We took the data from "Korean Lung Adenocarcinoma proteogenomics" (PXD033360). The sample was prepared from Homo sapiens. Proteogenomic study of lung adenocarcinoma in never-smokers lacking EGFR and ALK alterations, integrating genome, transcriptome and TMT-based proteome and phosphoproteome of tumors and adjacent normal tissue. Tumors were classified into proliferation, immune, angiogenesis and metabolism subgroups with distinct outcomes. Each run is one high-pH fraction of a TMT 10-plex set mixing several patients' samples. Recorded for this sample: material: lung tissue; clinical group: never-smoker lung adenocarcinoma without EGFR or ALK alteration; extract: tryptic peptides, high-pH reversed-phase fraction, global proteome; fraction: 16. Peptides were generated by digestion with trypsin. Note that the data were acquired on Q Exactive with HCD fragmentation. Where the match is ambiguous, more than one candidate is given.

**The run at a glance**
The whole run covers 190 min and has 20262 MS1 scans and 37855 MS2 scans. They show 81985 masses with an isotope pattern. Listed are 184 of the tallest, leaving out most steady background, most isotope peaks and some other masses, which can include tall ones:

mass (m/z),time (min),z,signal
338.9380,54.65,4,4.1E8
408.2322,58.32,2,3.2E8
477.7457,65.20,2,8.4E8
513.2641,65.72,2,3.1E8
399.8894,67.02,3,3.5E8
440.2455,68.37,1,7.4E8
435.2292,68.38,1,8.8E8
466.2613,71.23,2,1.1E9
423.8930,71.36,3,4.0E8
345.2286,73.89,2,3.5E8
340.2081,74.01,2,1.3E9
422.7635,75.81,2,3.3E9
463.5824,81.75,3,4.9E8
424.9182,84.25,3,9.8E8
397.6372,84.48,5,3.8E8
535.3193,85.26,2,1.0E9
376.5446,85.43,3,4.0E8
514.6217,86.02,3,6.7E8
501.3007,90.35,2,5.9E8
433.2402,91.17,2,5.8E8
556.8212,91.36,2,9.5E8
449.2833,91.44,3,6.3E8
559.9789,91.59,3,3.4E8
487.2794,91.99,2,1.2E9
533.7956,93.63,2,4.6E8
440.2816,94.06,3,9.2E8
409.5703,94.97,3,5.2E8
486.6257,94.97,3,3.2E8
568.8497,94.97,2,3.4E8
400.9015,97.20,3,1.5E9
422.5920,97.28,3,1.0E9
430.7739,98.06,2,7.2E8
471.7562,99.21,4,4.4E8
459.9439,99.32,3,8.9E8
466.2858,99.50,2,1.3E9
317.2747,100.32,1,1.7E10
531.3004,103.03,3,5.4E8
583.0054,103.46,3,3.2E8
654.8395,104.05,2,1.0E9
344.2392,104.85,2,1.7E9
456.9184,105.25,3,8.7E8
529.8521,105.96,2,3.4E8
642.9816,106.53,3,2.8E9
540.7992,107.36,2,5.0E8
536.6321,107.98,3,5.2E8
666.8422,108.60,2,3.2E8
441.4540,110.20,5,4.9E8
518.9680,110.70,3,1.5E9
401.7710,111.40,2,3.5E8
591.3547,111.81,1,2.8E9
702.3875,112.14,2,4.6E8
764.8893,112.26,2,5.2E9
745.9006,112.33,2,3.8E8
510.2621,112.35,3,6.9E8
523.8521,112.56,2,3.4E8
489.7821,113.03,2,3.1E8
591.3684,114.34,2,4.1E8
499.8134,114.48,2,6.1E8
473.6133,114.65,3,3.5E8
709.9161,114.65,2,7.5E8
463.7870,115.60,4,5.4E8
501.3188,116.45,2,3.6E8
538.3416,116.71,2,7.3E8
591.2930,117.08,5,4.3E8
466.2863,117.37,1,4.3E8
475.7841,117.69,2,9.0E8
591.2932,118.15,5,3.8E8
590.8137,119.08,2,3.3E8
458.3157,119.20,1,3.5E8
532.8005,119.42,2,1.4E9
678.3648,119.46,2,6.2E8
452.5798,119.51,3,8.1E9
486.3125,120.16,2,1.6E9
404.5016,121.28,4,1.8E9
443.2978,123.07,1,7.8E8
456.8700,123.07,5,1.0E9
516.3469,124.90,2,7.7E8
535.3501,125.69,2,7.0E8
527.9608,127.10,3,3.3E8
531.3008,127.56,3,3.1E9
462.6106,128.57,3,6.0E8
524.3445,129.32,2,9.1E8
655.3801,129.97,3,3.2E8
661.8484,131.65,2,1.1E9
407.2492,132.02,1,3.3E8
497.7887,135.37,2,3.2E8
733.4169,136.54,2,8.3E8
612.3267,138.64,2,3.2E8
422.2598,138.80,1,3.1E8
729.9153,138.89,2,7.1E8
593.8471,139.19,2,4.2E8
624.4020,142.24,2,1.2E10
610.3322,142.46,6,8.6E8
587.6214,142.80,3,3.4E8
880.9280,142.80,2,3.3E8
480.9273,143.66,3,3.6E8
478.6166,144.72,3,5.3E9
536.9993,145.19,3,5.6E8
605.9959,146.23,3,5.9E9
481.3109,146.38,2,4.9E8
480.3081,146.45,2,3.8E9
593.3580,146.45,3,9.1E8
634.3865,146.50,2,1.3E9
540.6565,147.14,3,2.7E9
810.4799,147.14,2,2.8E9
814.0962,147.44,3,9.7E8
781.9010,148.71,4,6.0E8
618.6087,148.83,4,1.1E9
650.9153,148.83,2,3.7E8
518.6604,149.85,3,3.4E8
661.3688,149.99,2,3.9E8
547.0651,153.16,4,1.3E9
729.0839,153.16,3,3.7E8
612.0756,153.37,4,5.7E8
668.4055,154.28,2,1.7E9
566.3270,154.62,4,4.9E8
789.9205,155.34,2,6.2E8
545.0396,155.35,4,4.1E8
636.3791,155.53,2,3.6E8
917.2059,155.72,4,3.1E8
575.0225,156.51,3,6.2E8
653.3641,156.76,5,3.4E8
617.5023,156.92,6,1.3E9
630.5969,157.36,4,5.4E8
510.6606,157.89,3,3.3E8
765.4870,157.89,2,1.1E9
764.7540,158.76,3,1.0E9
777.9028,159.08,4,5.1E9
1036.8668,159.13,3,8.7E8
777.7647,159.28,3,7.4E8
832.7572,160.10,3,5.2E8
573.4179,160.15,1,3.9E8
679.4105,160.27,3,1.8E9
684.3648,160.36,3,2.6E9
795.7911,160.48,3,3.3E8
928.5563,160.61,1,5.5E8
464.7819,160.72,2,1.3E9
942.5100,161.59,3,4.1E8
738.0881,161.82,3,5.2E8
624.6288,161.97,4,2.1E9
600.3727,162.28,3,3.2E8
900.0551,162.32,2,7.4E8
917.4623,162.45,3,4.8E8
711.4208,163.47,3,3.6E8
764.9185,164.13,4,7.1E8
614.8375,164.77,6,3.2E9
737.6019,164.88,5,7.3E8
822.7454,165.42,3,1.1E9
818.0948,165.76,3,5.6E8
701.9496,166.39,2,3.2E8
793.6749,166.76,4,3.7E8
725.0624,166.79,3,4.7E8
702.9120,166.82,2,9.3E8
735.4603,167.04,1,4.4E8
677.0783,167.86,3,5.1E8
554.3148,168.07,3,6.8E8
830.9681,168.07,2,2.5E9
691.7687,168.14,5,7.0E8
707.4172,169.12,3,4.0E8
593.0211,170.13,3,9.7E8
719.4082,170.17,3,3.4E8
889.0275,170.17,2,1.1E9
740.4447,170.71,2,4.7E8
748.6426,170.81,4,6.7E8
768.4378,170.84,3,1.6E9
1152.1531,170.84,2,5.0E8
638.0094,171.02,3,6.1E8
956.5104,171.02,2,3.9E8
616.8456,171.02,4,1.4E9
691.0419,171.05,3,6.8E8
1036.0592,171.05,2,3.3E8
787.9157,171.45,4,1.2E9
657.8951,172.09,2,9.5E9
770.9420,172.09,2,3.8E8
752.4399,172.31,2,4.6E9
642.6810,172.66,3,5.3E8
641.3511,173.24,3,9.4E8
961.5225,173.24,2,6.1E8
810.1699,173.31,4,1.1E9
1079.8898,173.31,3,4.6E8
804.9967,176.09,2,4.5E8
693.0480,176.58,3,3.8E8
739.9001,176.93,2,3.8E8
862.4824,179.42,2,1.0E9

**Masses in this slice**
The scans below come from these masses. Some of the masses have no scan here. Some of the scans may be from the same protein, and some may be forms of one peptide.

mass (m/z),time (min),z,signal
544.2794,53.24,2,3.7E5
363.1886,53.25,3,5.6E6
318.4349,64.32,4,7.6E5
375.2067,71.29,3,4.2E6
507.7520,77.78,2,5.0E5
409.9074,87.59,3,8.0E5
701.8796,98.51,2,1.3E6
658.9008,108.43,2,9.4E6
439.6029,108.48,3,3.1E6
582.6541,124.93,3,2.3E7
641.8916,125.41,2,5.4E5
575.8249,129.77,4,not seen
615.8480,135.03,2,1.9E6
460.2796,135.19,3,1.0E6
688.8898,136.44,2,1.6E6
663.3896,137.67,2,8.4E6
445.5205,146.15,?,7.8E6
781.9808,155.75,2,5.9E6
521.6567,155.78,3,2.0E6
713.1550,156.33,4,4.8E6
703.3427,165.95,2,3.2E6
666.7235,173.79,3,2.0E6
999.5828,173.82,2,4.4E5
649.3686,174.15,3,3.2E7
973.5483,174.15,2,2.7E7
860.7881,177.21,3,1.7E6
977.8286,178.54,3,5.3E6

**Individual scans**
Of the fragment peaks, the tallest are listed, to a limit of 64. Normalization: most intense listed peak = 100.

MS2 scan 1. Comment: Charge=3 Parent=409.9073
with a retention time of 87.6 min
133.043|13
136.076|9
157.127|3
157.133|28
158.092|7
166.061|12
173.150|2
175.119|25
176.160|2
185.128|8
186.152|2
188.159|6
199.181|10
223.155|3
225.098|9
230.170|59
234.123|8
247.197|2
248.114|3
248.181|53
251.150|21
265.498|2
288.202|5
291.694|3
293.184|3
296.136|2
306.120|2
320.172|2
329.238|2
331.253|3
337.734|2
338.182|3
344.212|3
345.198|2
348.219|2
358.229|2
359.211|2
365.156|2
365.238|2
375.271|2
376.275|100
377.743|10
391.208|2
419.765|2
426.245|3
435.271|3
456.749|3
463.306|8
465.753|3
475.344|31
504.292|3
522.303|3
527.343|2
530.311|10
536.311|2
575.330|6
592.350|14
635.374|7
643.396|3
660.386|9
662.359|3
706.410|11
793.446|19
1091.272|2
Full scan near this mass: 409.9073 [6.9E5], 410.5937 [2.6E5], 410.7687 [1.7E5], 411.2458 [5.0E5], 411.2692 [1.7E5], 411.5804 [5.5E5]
Peaks accounted for: y_1 = 376.275 | y_2 = 475.344 | y_3 = 635.374 | y_4 = 706.410 | y_5 = 793.446 | y_6++ = 465.753 | b_2 = 185.128 | b_4 = 435.271 | b_5 = 522.303 | y_4-NH3++ = 345.198 | y_6-H2O++ = 456.749 | b_5-H2O = 504.292 | b_6-H2O = 575.330 | a_2 = 157.133 | int. HSA = 296.136 | int. IHS-H2O = 320.172 | int. IHS = 338.182 | imm C(cam) = 133.043 | tag ion = 230.170
Candidate sequences:
#1 ALIHSAC(cam)VK(tmt) [very high]

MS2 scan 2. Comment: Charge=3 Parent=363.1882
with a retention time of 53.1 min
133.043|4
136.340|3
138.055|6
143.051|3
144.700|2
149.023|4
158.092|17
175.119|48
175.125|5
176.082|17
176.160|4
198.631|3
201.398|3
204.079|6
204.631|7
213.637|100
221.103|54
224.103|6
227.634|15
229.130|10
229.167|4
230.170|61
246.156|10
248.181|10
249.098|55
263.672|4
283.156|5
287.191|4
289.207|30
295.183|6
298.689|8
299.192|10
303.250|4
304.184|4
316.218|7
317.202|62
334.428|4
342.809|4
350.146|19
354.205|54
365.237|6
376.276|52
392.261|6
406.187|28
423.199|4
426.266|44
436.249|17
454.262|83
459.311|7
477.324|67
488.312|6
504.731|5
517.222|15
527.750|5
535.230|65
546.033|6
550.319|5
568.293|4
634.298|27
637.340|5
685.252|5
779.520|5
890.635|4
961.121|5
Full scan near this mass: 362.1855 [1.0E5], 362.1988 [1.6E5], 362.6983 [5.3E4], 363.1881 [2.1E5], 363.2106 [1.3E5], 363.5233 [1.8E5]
Peaks accounted for: y_1 = 175.119 | y_2 = 246.156 | y_3 = 406.187 | y_4 = 535.230 | y_5 = 634.298 | b_1 = 317.202 | b_2 = 454.262 | b_2++ = 227.634 | y_1-NH3 = 158.092 | y_2-NH3 = 229.130 | y_4-H2O = 517.222 | b_2-H2O = 436.249 | a_1 = 289.207 | a_2 = 426.266 | imm C(cam) = 133.043 | tag ion = 230.170
Candidate sequences:
#1 (tmt)-SHVEC(cam)AR [very high]

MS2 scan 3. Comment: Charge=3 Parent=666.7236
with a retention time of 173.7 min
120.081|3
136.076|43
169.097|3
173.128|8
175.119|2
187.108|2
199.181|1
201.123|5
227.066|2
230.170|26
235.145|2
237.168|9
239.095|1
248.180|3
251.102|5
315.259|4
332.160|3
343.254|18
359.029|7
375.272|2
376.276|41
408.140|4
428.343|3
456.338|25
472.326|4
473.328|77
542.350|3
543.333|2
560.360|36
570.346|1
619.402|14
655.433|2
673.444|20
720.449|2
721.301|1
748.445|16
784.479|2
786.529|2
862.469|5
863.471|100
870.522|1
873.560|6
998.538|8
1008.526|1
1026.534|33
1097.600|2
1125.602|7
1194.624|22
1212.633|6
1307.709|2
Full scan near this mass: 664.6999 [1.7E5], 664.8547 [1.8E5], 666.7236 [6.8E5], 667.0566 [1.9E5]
Peaks accounted for: y_1 = 376.276 | y_2 = 473.328 | y_2++ = 237.168 | y_3 = 560.360 | y_4 = 673.444 | y_5 = 786.529 | y_6 = 873.560 | b_1 = 343.254 | b_2 = 456.338 | b_3 = 619.402 | b_4 = 748.445 | b_5 = 863.471 | b_6 = 1026.534 | b_7 = 1125.602 | b_8 = 1212.633 | y_3-H2O = 542.350 | y_3-NH3 = 543.333 | y_4-H2O = 655.433 | b_6-H2O = 1008.526 | b_8-H2O = 1194.624 | b_9-H2O = 1307.709 | a_1 = 315.259 | a_2 = 428.343 | a_4 = 720.449 | a_6 = 998.538 | a_7 = 1097.600 | int. VS-H2O = 169.097 | int. SI-CO = 173.128 | int. VS = 187.108 | int. SI = 201.123 | int. YED = 408.140 | imm Y = 136.076 | tag ion = 230.170
Candidate sequences:
#1 (tmt)-LIYEDYVSILSPK(tmt) [very high]

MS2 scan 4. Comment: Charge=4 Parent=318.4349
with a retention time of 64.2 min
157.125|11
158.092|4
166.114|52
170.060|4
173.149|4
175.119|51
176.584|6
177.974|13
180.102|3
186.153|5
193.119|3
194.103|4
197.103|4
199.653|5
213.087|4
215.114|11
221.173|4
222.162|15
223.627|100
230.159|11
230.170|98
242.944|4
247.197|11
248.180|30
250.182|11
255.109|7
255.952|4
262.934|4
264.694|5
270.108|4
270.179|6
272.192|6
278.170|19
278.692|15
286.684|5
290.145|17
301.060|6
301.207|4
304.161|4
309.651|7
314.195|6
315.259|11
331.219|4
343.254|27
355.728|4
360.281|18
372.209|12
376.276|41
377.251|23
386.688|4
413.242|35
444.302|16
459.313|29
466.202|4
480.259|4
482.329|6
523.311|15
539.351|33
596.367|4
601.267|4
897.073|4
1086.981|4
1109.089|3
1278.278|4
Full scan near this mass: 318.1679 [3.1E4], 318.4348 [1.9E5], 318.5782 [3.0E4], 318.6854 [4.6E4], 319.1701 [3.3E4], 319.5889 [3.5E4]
Peaks accounted for: y_1 = 175.119 | y_2 = 331.219 | y_2++ = 166.114 | y_3++ = 223.627 | y_5++ = 309.651 | y_7++ = 386.688 | b_1 = 343.254 | b_2++ = 250.182 | b_3++ = 278.692 | b_5++ = 355.728 | b_6++ = 413.242 | y_1-NH3 = 158.092 | y_2-NH3 = 314.195 | y_3-NH3++ = 215.114 | y_5-NH3 = 601.267 | b_2-NH3 = 482.329 | b_3-NH3 = 539.351 | b_3-NH3++ = 270.179 | a_1 = 315.259 | int. PGD = 270.108 | tag ion = 230.170
Candidate sequences:
#1 (tmt)-LRGPGDDRR [very high]

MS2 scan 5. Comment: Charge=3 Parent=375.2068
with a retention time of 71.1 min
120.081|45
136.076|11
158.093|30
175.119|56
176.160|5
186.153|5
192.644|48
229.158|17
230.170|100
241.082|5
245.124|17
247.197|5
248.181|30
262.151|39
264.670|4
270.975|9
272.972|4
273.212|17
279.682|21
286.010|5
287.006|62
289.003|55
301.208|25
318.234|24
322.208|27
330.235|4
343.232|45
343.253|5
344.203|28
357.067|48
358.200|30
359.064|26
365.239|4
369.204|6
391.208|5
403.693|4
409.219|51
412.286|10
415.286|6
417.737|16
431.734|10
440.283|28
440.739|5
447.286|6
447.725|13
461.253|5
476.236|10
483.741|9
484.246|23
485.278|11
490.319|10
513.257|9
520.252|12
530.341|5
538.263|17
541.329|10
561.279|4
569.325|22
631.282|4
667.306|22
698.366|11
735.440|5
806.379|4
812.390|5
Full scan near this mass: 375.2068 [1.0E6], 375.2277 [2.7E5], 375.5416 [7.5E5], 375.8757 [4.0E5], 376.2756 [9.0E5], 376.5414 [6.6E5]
Peaks accounted for: y_1 = 175.119 | y_2 = 262.151 | y_3 = 409.219 | y_4 = 538.263 | y_5 = 667.306 | b_1 = 301.208 | b_2++ = 229.158 | b_4++ = 358.200 | b_5++ = 431.734 | y_1-NH3 = 158.093 | y_2-NH3 = 245.124 | y_3-H2O = 391.208 | y_4-H2O = 520.252 | y_6-NH3 = 806.379 | y_6-NH3++ = 403.693 | b_2-NH3 = 440.283 | b_3-NH3 = 569.325 | b_4-NH3 = 698.366 | a_1 = 273.212 | parent-H2O+++ = 369.204 | imm F = 120.081 | tag ion = 230.170
Candidate sequences:
#1 (tmt)-AREEFSR [very high]

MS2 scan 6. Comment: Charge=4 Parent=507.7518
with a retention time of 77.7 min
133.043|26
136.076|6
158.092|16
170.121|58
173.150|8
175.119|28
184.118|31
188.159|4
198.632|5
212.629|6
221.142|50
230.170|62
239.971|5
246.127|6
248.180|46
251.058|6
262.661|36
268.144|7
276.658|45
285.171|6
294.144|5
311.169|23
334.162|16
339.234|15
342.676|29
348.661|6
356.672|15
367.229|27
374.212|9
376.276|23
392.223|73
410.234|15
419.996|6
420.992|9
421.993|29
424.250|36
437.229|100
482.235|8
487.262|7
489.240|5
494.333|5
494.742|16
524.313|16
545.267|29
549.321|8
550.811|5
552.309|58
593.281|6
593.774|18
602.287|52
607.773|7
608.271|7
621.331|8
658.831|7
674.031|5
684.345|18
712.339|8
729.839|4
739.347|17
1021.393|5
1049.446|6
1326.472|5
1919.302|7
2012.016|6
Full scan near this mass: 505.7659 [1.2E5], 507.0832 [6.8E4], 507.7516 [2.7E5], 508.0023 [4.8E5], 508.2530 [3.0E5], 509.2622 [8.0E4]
Peaks accounted for: no assignments
Candidate sequences: unknown

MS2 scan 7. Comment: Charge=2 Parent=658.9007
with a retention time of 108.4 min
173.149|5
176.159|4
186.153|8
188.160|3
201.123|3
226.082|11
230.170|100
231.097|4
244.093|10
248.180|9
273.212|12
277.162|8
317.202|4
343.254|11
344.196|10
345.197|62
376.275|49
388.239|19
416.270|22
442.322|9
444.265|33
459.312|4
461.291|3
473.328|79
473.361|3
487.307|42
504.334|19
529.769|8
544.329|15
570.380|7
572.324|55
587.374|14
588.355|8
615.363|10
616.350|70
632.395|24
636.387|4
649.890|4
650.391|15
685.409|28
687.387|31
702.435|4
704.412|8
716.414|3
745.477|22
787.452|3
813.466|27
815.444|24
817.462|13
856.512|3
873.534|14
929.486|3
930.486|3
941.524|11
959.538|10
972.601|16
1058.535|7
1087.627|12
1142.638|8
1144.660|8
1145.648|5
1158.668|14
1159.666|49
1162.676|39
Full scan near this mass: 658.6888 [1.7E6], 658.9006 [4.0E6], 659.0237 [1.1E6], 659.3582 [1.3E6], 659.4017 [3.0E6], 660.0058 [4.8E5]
Peaks accounted for: y_1 = 376.275 | y_2 = 504.334 | y_3 = 632.395 | y_4 = 745.477 | y_5 = 873.534 | y_6 = 972.601 | b_1 = 345.197 | b_2 = 444.265 | b_3 = 572.324 | b_4 = 685.409 | b_5 = 813.466 | b_6 = 941.524 | y_2-NH3 = 487.307 | y_3-NH3 = 615.363 | y_5-NH3 = 856.512 | a_1 = 317.202 | a_2 = 416.270 | a_3 = 544.329 | parent-H2O++ = 649.890 | parent-NH3++ = 650.391 | tag ion = 230.170
Candidate sequences:
#1 (tmt)-DVQLQQK(tmt) [very high]
Further peaks fit a co-eluting peptide: (tmt)-SAVEAQNEVTENPK(tmt) (3+), giving b_2 = 388.239 | y_2 = 473.328 | y_3 = 587.374 | b_4 = 616.350 | b_5 = 687.387 | y_4 = 716.414 | b_6 = 815.444 | y_5 = 817.462 | b_7 = 929.486 | b_8 = 1058.535

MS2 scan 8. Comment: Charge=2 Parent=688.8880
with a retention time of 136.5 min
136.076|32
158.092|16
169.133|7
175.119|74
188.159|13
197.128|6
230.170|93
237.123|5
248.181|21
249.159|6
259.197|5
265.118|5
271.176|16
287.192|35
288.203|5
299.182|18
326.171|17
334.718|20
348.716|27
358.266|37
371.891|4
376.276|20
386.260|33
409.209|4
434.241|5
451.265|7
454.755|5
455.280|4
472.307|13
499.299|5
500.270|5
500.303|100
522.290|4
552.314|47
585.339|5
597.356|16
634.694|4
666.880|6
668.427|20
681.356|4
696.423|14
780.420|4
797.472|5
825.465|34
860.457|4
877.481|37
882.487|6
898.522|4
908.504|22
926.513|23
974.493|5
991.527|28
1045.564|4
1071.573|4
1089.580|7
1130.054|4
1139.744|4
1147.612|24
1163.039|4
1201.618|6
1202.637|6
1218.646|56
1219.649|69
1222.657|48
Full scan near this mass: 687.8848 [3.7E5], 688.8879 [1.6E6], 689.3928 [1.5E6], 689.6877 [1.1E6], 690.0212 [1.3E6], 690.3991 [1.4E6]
Peaks accounted for: y_1 = 175.119 | y_2 = 288.203 | y_3 = 451.265 | y_4 = 552.314 | y_5 = 681.356 | y_6 = 780.420 | y_7 = 877.481 | y_8 = 991.527 | b_1 = 287.192 | b_2 = 386.260 | b_3 = 500.303 | b_4 = 597.356 | b_5 = 696.423 | b_6 = 825.465 | b_7 = 926.513 | b_8 = 1089.580 | y_1-NH3 = 158.092 | y_2-NH3 = 271.176 | y_3-NH3 = 434.241 | y_7-NH3 = 860.457 | y_8-NH3 = 974.493 | b_7-H2O = 908.504 | b_8-H2O = 1071.573 | a_1 = 259.197 | a_2 = 358.266 | a_3 = 472.307 | a_5 = 668.427 | a_6 = 797.472 | a_7 = 898.522 | int. PV-CO = 169.133 | int. PV = 197.128 | int. TY-CO = 237.123 | int. TY = 265.118 | int. PVE = 326.171 | imm Y = 136.076 | tag ion = 230.170
Candidate sequences:
#1 (tmt)-GVNPVETYIR [very high]

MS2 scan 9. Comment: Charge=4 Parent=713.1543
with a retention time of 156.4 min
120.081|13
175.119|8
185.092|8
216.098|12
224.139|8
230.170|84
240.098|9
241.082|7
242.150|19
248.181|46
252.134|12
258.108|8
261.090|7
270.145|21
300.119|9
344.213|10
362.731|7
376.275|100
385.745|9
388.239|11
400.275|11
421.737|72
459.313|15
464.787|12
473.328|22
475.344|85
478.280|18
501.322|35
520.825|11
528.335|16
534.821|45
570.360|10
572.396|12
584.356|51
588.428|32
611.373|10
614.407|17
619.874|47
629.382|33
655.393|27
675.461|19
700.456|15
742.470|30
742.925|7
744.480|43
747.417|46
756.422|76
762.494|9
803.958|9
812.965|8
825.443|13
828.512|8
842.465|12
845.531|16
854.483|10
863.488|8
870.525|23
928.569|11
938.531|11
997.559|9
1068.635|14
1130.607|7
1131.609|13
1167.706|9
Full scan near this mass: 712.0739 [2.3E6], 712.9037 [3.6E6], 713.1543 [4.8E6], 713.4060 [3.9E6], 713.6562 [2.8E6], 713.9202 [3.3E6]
Peaks accounted for: y_1 = 376.275 | y_2 = 475.344 | y_3 = 588.428 | y_4 = 675.461 | y_5 = 762.494 | b_1 = 344.213 | b_5 = 842.465 | b_5++ = 421.737 | b_6++ = 478.280 | b_7 = 1068.635 | b_7++ = 534.821 | b_8 = 1167.706 | b_8++ = 584.356 | b_9++ = 619.874 | b_10++ = 655.393 | b_12++ = 756.422 | b_13++ = 812.965 | b_14++ = 863.488 | y_5-H2O = 744.480 | y_6-CH4SO = 845.531 | b_5-NH3 = 825.443 | b_6-NH3 = 938.531 | b_12-H2O++ = 747.417 | b_13-H2O++ = 803.958 | b_14-H2O++ = 854.483 | int. TN = 216.098 | int. VAA = 242.150 | int. AAD = 258.108 | tag ion = 230.170
Candidate sequences:
#1 (tmt)-NLRNDLLVAADSITNTM(ox)SSLVK(tmt) [high]

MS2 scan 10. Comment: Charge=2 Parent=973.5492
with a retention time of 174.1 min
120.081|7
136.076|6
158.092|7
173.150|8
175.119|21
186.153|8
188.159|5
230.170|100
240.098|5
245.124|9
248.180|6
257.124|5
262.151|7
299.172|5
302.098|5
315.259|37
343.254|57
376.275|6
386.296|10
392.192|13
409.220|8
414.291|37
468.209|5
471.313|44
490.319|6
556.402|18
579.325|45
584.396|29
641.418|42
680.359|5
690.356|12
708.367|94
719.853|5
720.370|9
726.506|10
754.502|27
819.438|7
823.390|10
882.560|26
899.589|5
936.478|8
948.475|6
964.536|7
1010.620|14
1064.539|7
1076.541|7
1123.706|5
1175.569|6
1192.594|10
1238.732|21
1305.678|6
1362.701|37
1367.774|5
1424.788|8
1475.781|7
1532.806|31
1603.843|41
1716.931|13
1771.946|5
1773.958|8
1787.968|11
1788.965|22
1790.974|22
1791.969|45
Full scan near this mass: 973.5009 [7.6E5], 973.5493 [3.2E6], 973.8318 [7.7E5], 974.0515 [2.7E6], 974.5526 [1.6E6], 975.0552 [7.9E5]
Peaks accounted for: y_1 = 175.119 | y_2 = 262.151 | y_3 = 409.220 | y_5 = 579.325 | y_6 = 708.367 | y_7 = 823.390 | y_8 = 936.478 | y_9 = 1064.539 | y_10 = 1192.594 | y_11 = 1305.678 | y_12 = 1362.701 | y_13 = 1475.781 | y_14 = 1532.806 | y_15 = 1603.843 | b_1 = 343.254 | b_2 = 414.291 | b_3 = 471.313 | b_4 = 584.396 | b_5 = 641.418 | b_6 = 754.502 | b_7 = 882.560 | b_8 = 1010.620 | b_9 = 1123.706 | b_10 = 1238.732 | b_11 = 1367.774 | b_12 = 1424.788 | y_1-NH3 = 158.092 | y_2-NH3 = 245.124 | y_3-NH3 = 392.192 | y_6-H2O = 690.356 | y_10-NH3 = 1175.569 | a_1 = 315.259 | a_2 = 386.296 | a_4 = 556.402 | a_6 = 726.506 | parent-H2O++ = 964.536 | int. QQ = 257.124 | int. GLQ = 299.172 | int. DEG = 302.098 | imm F = 120.081 | tag ion = 230.170
Candidate sequences:
#1 (tmt)-LAGLGLQQLDEGLFSR [very high]

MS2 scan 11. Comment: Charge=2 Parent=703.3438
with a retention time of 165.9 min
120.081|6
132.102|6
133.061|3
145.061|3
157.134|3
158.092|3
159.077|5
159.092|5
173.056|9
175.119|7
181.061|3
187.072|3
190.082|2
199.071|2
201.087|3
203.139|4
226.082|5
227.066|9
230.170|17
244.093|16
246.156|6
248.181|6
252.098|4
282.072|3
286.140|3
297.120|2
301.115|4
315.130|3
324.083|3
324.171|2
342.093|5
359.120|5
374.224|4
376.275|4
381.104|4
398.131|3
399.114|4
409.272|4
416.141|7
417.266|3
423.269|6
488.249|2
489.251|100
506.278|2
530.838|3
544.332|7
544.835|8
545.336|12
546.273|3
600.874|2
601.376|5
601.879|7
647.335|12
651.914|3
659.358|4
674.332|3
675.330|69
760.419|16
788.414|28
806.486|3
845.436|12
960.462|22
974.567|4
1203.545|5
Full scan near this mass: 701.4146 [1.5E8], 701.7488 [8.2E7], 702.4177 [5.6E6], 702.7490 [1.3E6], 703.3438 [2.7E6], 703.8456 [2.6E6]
Peaks accounted for: y_1 = 132.102 | y_2 = 203.139 | b_2 = 374.224 | b_3 = 489.251 | b_4 = 675.330 | b_5 = 788.414 | b_6 = 845.436 | b_7 = 960.462 | b_9 = 1203.545 | a_4 = 647.335 | a_5 = 760.419 | int. GD-CO = 145.061 | int. DA-CO = 159.077 | int. GD = 173.056 | int. DA = 187.072 | int. DQ = 244.093 | int. LGD = 286.140 | int. GDQ = 301.115 | int. QDA = 315.130 | int. DQD = 359.120 | int. GDQD = 416.141 | imm W = 159.092 | tag ion = 230.170
Candidate sequences:
#1 (tmt)-GSDWLGDQDAI [very high]

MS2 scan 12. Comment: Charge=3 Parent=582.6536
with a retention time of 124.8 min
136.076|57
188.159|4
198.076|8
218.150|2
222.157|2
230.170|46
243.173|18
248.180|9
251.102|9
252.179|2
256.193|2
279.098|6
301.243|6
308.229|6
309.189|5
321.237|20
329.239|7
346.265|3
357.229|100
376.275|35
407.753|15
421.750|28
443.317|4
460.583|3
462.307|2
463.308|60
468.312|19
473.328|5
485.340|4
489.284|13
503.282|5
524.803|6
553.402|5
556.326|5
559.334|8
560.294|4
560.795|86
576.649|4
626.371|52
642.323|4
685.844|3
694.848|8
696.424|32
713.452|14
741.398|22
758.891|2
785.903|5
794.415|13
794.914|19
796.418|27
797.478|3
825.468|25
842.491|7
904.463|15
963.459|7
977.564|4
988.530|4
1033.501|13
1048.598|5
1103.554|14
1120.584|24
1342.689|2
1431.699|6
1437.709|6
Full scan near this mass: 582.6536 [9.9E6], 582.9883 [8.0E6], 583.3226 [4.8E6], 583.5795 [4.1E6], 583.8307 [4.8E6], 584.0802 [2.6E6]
Peaks accounted for: y_1 = 376.275 | y_2 = 463.308 | y_3 = 626.371 | y_4 = 741.398 | y_5 = 904.463 | y_6 = 1033.501 | b_1 = 329.239 | b_2 = 485.340 | b_2++ = 243.173 | b_4 = 713.452 | b_4++ = 357.229 | b_5 = 842.491 | b_5++ = 421.750 | b_6++ = 503.282 | b_7 = 1120.584 | b_7++ = 560.795 | b_8++ = 642.323 | b_9++ = 685.844 | b_2-NH3 = 468.312 | b_4-NH3 = 696.424 | b_5-NH3 = 825.468 | b_6-NH3 = 988.530 | b_7-NH3 = 1103.554 | a_1 = 301.243 | parent-H2O+++ = 576.649 | int. YS = 251.102 | int. YD = 279.098 | imm Y = 136.076 | tag ion = 230.170
Candidate sequences:
#1 (tmt)-VRIDEYDYSK(tmt) [very high]

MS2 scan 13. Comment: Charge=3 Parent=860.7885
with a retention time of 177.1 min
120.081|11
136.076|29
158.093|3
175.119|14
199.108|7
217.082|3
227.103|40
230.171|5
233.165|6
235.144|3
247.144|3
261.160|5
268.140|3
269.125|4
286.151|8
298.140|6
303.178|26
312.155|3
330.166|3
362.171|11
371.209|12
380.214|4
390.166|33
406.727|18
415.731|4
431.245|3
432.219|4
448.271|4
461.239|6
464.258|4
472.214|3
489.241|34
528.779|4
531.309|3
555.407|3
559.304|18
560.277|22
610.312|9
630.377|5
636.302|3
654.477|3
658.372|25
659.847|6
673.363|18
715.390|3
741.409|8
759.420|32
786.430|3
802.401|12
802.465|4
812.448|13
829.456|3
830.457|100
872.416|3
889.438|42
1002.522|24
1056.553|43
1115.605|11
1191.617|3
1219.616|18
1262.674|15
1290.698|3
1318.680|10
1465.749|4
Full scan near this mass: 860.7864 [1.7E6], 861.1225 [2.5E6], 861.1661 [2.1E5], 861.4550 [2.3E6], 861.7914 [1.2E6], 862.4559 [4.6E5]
Peaks accounted for: y_1 = 175.119 | y_2 = 303.178 | y_3 = 432.219 | y_4 = 489.241 | y_5 = 560.277 | y_6 = 673.363 | y_7 = 802.401 | y_8 = 889.438 | y_9 = 1002.522 | y_10 = 1115.605 | y_11 = 1262.674 | b_2 = 431.245 | b_3 = 559.304 | b_4 = 658.372 | b_5 = 759.420 | b_6 = 830.457 | b_8 = 1056.553 | b_9 = 1219.616 | b_10 = 1318.680 | b_11 = 1465.749 | y_1-NH3 = 158.093 | y_2-NH3 = 286.151 | y_4-NH3 = 472.214 | y_8-NH3 = 872.416 | b_5-H2O = 741.409 | b_6-H2O = 812.448 | a_3 = 531.309 | a_4 = 630.377 | a_6 = 802.465 | a_9 = 1191.617 | a_10 = 1290.698 | int. PE-CO = 199.108 | int. SE = 217.082 | int. PE = 227.103 | int. FL-CO = 233.165 | int. VF = 247.144 | int. FL = 261.160 | int. APE = 298.140 | int. ISE-H2O = 312.155 | int. ISE = 330.166 | int. PEY = 390.166 | int. PEYVF = 636.302 | imm F = 120.081 | imm Y = 136.076 | tag ion = 230.171
Candidate sequences:
#1 (tmt)-SNQVTAPEYVFLISELAGEQR [very high]

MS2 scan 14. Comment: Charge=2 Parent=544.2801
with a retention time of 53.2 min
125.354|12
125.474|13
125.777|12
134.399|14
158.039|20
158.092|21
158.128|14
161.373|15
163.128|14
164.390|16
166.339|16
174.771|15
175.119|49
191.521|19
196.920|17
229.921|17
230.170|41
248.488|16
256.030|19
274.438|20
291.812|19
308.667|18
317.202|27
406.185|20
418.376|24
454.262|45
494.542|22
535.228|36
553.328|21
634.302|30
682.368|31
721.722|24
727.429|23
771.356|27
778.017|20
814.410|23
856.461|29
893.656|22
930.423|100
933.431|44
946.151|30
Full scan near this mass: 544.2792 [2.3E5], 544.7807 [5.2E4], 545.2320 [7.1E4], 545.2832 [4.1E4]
Same neutral mass as scan 2, at another charge and at about the same time. The peaks in common include scan 2's b_1, b_2, y_1, y_3, y_4 and y_5.
Peaks accounted for: y_1 = 175.119 | y_3 = 406.185 | y_4 = 535.228 | y_5 = 634.302 | y_6 = 771.356 | b_1 = 317.202 | b_2 = 454.262 | b_3 = 553.328 | b_4 = 682.368 | y_1-NH3 = 158.092 | tag ion = 230.170
Candidate sequences:
#1 (tmt)-SHVEC(cam)AR [very high]

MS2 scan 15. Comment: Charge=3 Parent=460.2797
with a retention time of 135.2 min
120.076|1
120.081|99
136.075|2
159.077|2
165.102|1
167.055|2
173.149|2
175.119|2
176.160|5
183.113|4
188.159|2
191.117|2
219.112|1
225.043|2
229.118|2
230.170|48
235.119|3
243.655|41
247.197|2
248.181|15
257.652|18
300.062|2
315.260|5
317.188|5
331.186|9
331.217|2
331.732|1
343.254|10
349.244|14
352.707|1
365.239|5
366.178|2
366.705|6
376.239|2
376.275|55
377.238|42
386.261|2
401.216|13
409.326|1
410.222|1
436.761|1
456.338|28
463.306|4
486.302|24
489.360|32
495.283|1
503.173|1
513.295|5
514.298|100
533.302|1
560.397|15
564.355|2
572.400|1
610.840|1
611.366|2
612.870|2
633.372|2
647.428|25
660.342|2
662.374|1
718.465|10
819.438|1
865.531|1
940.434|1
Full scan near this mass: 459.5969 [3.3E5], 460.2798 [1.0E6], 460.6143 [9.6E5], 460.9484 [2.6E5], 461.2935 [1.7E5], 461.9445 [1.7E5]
Peaks accounted for: y_1 = 376.275 | y_2 = 489.360 | y_3 = 560.397 | y_4 = 647.428 | y_5 = 718.465 | y_6 = 865.531 | b_1 = 377.238 | b_2 = 514.298 | b_2++ = 257.652 | b_3++ = 331.186 | b_4++ = 366.705 | b_5 = 819.438 | b_5++ = 410.222 | b_5-H2O++ = 401.216 | a_1 = 349.244 | a_2 = 486.302 | a_3 = 633.372 | int. AS = 159.077 | int. FA-CO = 191.117 | int. FA = 219.112 | imm F = 120.081 | tag ion = 230.170
Candidate sequences:
#1 (tmt)-FHFASALK(tmt) [very high]

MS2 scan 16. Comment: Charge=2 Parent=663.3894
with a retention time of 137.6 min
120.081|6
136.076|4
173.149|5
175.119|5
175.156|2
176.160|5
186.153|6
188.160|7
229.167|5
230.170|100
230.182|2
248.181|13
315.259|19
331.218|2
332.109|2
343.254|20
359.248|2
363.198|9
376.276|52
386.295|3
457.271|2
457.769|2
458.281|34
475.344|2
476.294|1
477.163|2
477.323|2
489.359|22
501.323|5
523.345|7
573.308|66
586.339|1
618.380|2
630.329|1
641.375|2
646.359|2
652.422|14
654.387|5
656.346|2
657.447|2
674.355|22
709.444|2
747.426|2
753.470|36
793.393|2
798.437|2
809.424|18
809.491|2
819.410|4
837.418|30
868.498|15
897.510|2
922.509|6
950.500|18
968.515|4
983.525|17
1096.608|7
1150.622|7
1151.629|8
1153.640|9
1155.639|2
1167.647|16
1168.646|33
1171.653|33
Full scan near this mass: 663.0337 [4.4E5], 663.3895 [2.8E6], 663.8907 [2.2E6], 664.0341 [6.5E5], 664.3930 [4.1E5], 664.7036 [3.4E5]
Peaks accounted for: y_1 = 376.276 | y_2 = 489.359 | y_3 = 652.422 | y_4 = 753.470 | y_5 = 868.498 | y_6 = 983.525 | b_1 = 343.254 | b_2 = 458.281 | b_3 = 573.308 | b_4 = 674.355 | b_5 = 837.418 | b_6 = 950.500 | y_1-NH3 = 359.248 | b_4-H2O = 656.346 | b_5-H2O = 819.410 | a_1 = 315.259 | a_4 = 646.359 | a_5 = 809.424 | a_6 = 922.509 | parent-H2O++ = 654.387 | int. DDT = 332.109 | imm Y = 136.076 | tag ion = 230.170
Candidate sequences:
#1 (tmt)-LDDTYIK(tmt) [very high]

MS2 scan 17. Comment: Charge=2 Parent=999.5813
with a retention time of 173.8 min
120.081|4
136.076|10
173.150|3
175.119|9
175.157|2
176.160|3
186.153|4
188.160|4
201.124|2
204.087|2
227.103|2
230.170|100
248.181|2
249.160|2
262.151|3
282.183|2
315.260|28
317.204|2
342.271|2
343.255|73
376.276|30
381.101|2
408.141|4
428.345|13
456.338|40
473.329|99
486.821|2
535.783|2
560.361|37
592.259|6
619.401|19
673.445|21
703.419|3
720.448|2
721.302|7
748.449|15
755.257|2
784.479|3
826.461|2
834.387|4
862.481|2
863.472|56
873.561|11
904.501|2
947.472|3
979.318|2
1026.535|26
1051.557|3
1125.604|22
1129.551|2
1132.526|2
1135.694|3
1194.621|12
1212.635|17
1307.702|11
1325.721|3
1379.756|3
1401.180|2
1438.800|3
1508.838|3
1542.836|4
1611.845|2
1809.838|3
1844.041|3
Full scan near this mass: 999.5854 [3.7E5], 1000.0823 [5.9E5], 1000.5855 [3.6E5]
The same neutral mass as scan 3, at another charge and at about the same time. Recurring here: scan 3's b_6, b_7, b_8, y_1, y_2, y_3, y_4 and y_6.
Peaks accounted for: y_1 = 376.276 | y_2 = 473.329 | y_3 = 560.361 | y_4 = 673.445 | y_6 = 873.561 | y_7++ = 486.821 | y_8 = 1135.694 | y_10 = 1379.756 | y_11 = 1542.836 | b_1 = 343.255 | b_2 = 456.338 | b_3 = 619.401 | b_4 = 748.449 | b_5 = 863.472 | b_6 = 1026.535 | b_7 = 1125.604 | b_8 = 1212.635 | b_9 = 1325.721 | b_10 = 1438.800 | b_8-H2O = 1194.621 | b_9-H2O = 1307.702 | a_1 = 315.260 | a_2 = 428.345 | a_4 = 720.448 | int. SI = 201.124 | int. YED = 408.141 | imm Y = 136.076 | tag ion = 230.170
Candidate sequences:
#1 (tmt)-LIYEDYVSILSPK(tmt) [very high]

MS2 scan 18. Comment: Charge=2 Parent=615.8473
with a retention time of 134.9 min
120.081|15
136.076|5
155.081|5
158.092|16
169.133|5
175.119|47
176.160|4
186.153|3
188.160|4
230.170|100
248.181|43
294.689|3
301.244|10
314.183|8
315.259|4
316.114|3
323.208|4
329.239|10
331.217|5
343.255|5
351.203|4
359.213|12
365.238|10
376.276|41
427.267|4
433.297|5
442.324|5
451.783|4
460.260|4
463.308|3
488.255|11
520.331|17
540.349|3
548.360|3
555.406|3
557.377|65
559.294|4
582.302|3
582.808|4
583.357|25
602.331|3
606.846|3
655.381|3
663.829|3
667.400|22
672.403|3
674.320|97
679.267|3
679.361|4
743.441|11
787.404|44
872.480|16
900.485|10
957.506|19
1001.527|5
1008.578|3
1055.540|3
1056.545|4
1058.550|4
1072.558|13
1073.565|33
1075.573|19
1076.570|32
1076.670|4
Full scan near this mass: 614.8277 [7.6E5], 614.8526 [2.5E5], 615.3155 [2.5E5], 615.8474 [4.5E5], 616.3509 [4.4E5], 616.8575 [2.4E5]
Peaks accounted for: y_1 = 175.119 | y_5 = 557.377 | y_6 = 672.403 | y_7 = 743.441 | y_8 = 872.480 | b_1 = 359.213 | b_2 = 488.255 | b_3 = 559.294 | b_4 = 674.320 | b_5 = 787.404 | b_6 = 900.485 | b_7 = 957.506 | y_1-NH3 = 158.092 | y_3-NH3 = 314.183 | y_4-NH3 = 427.267 | y_5-NH3 = 540.349 | y_6-NH3 = 655.381 | a_1 = 331.217 | a_2 = 460.260 | parent-H2O++ = 606.846 | int. EAD = 316.114 | tag ion = 230.170
Candidate sequences:
#1 (tmt)-EEADLLGVR [very high]

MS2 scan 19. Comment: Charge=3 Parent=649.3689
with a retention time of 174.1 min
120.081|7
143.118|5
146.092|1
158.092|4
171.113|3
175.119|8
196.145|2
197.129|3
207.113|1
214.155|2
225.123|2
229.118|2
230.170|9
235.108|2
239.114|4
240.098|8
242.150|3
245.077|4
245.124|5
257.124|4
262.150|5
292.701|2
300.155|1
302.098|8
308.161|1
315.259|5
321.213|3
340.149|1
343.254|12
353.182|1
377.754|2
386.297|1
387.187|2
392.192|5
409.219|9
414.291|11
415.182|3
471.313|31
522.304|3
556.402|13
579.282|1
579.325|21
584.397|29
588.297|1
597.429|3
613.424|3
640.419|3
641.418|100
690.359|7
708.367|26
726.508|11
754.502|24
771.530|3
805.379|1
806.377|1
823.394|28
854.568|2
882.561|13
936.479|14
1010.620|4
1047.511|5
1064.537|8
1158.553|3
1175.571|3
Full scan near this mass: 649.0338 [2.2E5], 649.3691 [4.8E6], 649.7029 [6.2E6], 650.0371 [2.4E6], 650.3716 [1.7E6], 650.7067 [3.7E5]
The same neutral mass as scan 10, at another charge and at about the same time. Shared peaks include scan 10's y_1, y_2, y_3, y_5, y_6, y_7, y_8 and y_9.
Peaks accounted for: y_1 = 175.119 | y_2 = 262.150 | y_3 = 409.219 | y_4 = 522.304 | y_5 = 579.325 | y_6 = 708.367 | y_7 = 823.394 | y_8 = 936.479 | y_9 = 1064.537 | b_1 = 343.254 | b_2 = 414.291 | b_3 = 471.313 | b_4 = 584.397 | b_5 = 641.418 | b_6 = 754.502 | b_7 = 882.561 | b_8 = 1010.620 | y_1-NH3 = 158.092 | y_2-NH3 = 245.124 | y_3-NH3 = 392.192 | y_6-H2O = 690.359 | y_7-H2O = 805.379 | y_9-NH3 = 1047.511 | y_10-NH3 = 1175.571 | a_1 = 315.259 | a_2 = 386.297 | a_4 = 556.402 | a_5 = 613.424 | a_6 = 726.508 | a_7 = 854.568 | int. GL-CO = 143.118 | int. GL = 171.113 | int. FS-CO = 207.113 | int. LQ-CO = 214.155 | int. LD = 229.118 | int. FS = 235.108 | int. LQ = 242.150 | int. DE = 245.077 | int. QQ = 257.124 | int. EGL = 300.155 | int. DEG = 302.098 | int. LDEG = 415.182 | imm F = 120.081 | tag ion = 230.170 | y_7-H2O 13C = 806.377
Candidate sequences:
#1 (tmt)-LAGLGLQQLDEGLFSR [very high]

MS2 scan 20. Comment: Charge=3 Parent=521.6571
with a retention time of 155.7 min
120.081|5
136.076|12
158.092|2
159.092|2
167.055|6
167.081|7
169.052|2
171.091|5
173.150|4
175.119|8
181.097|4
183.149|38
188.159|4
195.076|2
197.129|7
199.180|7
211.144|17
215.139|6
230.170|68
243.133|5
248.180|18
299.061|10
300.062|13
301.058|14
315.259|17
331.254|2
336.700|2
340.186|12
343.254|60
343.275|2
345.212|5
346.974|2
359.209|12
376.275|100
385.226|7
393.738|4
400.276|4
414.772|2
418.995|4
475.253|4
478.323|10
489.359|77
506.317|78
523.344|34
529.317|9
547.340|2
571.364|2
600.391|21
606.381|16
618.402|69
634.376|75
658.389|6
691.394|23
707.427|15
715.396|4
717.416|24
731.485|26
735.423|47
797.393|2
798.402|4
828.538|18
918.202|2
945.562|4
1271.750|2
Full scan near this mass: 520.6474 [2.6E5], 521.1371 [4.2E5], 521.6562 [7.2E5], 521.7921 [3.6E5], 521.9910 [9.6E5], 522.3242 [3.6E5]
Peaks accounted for: y_1 = 376.275 | y_2 = 489.359 | y_3 = 618.402 | y_4 = 731.485 | y_5 = 828.538 | y_5++ = 414.772 | b_1 = 343.254 | b_2 = 506.317 | b_3 = 634.376 | b_4 = 735.423 | b_6 = 945.562 | y_3-H2O = 600.391 | b_4-H2O = 717.416 | a_1 = 315.259 | a_2 = 478.323 | a_3 = 606.381 | a_4 = 707.427 | int. PL-CO = 183.149 | int. PL = 211.144 | int. LE-CO = 215.139 | int. LE = 243.133 | int. PLE = 340.186 | imm Y = 136.076 | tag ion = 230.170
Candidate sequences:
#1 (tmt)-LYQTPLELK(tmt) [very high]

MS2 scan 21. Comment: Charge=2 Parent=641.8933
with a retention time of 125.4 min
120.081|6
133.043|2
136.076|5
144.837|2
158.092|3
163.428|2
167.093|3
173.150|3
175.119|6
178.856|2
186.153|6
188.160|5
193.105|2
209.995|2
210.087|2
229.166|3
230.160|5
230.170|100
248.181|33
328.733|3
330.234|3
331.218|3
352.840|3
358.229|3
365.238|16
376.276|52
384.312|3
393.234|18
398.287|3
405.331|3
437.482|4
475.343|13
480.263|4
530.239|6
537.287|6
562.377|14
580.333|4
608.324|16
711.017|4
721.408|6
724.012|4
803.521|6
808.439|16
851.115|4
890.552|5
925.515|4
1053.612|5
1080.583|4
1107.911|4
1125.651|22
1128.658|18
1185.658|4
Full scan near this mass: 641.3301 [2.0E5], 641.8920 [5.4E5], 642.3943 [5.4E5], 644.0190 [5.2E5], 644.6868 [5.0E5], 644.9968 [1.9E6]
Peaks accounted for: y_1 = 376.276 | y_2 = 475.343 | y_3 = 562.377 | y_6 = 803.521 | y_7 = 890.552 | b_1 = 393.234 | b_2 = 480.263 | b_3 = 537.287 | b_4 = 608.324 | b_5 = 721.408 | b_6 = 808.439 | a_1 = 365.238 | a_4 = 580.333 | imm Y = 136.076 | tag ion = 230.170
Candidate sequences:
#1 (tmt)-YSGALSVK(tmt) [very high]

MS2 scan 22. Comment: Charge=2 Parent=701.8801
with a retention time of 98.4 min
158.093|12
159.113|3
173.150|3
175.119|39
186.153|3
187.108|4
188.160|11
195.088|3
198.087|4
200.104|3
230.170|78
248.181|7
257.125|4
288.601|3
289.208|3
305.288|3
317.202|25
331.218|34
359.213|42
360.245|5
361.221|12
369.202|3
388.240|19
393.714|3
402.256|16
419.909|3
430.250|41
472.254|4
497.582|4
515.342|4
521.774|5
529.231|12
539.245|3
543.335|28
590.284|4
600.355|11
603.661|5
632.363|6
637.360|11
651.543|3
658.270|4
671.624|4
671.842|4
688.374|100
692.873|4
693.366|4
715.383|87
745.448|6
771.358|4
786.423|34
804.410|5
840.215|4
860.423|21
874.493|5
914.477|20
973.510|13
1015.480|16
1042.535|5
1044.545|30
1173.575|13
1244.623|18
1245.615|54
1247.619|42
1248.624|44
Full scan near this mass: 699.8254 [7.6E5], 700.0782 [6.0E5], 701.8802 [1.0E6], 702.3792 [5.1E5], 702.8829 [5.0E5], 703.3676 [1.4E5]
Peaks accounted for: y_1 = 175.119 | y_3 = 361.221 | y_6 = 688.374 | y_8 = 860.423 | y_9 = 973.510 | y_10 = 1044.545 | b_1 = 359.213 | b_2 = 430.250 | b_3 = 543.335 | b_4 = 600.355 | b_5 = 715.383 | b_6 = 786.423 | b_7 = 914.477 | b_8 = 1042.535 | y_1-NH3 = 158.093 | y_4-NH3 = 472.254 | a_1 = 331.218 | a_2 = 402.256 | a_3 = 515.342 | parent-H2O++ = 692.873 | parent-NH3++ = 693.366 | int. SV-CO = 159.113 | int. SV = 187.108 | int. AQ = 200.104 | int. QQ = 257.125 | tag ion = 230.170
Candidate sequences:
#1 (tmt)-EALGDAQQSVR [very high]

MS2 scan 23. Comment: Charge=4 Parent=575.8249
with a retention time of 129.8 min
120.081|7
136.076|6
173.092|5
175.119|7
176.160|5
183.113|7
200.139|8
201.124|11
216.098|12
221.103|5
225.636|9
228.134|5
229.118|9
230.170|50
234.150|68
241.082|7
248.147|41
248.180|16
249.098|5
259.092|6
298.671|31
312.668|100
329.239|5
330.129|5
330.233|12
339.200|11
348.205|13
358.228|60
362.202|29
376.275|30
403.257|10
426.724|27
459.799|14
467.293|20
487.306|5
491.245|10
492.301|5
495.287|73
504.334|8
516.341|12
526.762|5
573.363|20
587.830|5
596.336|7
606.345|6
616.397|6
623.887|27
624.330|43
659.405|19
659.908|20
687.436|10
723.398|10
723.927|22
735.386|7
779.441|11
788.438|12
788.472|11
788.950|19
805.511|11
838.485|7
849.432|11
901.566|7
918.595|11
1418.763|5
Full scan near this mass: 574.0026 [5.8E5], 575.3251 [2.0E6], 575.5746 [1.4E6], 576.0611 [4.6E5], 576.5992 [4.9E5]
Peaks accounted for: y_1 = 376.275 | y_5 = 805.511 | y_5++ = 403.257 | y_6 = 918.595 | y_6++ = 459.799 | y_7++ = 516.341 | y_8++ = 573.363 | y_9++ = 623.887 | y_10++ = 659.405 | y_11++ = 723.927 | b_1 = 358.228 | b_2 = 495.287 | b_2++ = 248.147 | b_3 = 624.330 | b_3++ = 312.668 | b_4 = 723.398 | b_4++ = 362.202 | b_5++ = 426.724 | b_6++ = 491.245 | b_7++ = 526.762 | y_3-NH3 = 616.397 | y_4-NH3 = 687.436 | y_6-NH3 = 901.566 | y_12-H2O++ = 779.441 | a_1 = 330.233 | a_2 = 467.293 | a_3 = 596.336 | int. AT = 173.092 | int. NI-CO = 200.139 | int. EV-CO = 201.124 | int. TN = 216.098 | int. NI = 228.134 | int. EV = 229.118 | int. EE-H2O = 241.082 | int. EE = 259.092 | int. EEA = 330.129 | tag ion = 230.170 | y_10++ 13C = 659.908
Candidate sequences:
#1 (tmt)-QHEVEEATNILTATRK(tmt) as its M+2 isotope [very high]

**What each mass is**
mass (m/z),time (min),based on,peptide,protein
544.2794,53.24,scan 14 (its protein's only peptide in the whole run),(tmt)-SHVEC(cam)AR,SMU1 (rests on one peptide)
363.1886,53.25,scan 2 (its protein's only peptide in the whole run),(tmt)-SHVEC(cam)AR,SMU1 (rests on one peptide)
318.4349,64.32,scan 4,(tmt)-LRGPGDDRR,APOBR
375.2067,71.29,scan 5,(tmt)-AREEFSR,ARAP1
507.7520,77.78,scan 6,not assigned,-
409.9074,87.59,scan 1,ALIHSAC(cam)VK(tmt),CRYZ
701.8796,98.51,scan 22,(tmt)-EALGDAQQSVR,DNAJC7
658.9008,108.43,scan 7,(tmt)-DVQLQQK(tmt),GOLGB1
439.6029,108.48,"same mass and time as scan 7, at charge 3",(tmt)-DVQLQQK(tmt),GOLGB1
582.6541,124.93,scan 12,(tmt)-VRIDEYDYSK(tmt),SDHA
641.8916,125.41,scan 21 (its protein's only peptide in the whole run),(tmt)-YSGALSVK(tmt),UBN1 (rests on one peptide)
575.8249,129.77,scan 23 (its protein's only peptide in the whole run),(tmt)-QHEVEEATNILTATRK(tmt) as its M+2 isotope,ACAP2 (rests on one peptide)
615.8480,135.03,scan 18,(tmt)-EEADLLGVR,APOBR
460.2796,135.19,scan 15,(tmt)-FHFASALK(tmt),ATP13A1
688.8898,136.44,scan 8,(tmt)-GVNPVETYIR,CRYZ
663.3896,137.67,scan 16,(tmt)-LDDTYIK(tmt),DNAJC7
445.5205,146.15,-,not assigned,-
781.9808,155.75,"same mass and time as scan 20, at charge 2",(tmt)-LYQTPLELK(tmt),NUP98
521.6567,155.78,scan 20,(tmt)-LYQTPLELK(tmt),NUP98
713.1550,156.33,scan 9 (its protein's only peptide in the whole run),(tmt)-NLRNDLLVAADSITNTM(ox)SSLVK(tmt),DTNB (or a close relative) (rests on one peptide)
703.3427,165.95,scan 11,(tmt)-GSDWLGDQDAI,SDHA
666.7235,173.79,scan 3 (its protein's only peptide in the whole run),(tmt)-LIYEDYVSILSPK(tmt),RGS19 (rests on one peptide)
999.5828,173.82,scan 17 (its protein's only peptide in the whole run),(tmt)-LIYEDYVSILSPK(tmt),RGS19 (rests on one peptide)
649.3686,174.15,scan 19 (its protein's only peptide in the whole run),(tmt)-LAGLGLQQLDEGLFSR,VASN (rests on one peptide)
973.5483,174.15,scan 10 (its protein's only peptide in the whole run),(tmt)-LAGLGLQQLDEGLFSR,VASN (rests on one peptide)
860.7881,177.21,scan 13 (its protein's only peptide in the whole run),(tmt)-SNQVTAPEYVFLISELAGEQR,SBNO1 (rests on one peptide)
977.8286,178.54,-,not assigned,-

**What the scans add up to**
- Scans 1 and 8: 2 peptides of Quinone oxidoreductase (CRYZ, Q08257). These scans cover residues 46-55 and 139-147 of its 329 residues.
- Scans 4 and 18: 2 peptides of Apolipoprotein B receptor (APOBR, Q0VD83). These scans cover residues 81-89 and 379-387 of its 1097 residues.
- Scans 11 and 12: 2 peptides of Succinate dehydrogenase [ubiquinone] flavoprotein subunit, mitochondrial (SDHA, P31040). These scans cover residues 129-139 and 599-608 of its 664 residues.
- Scans 16 and 22: 2 peptides of DnaJ homolog subfamily C member 7 (DNAJC7, Q99615). These scans cover residues 80-90 and 323-329 of its 494 residues.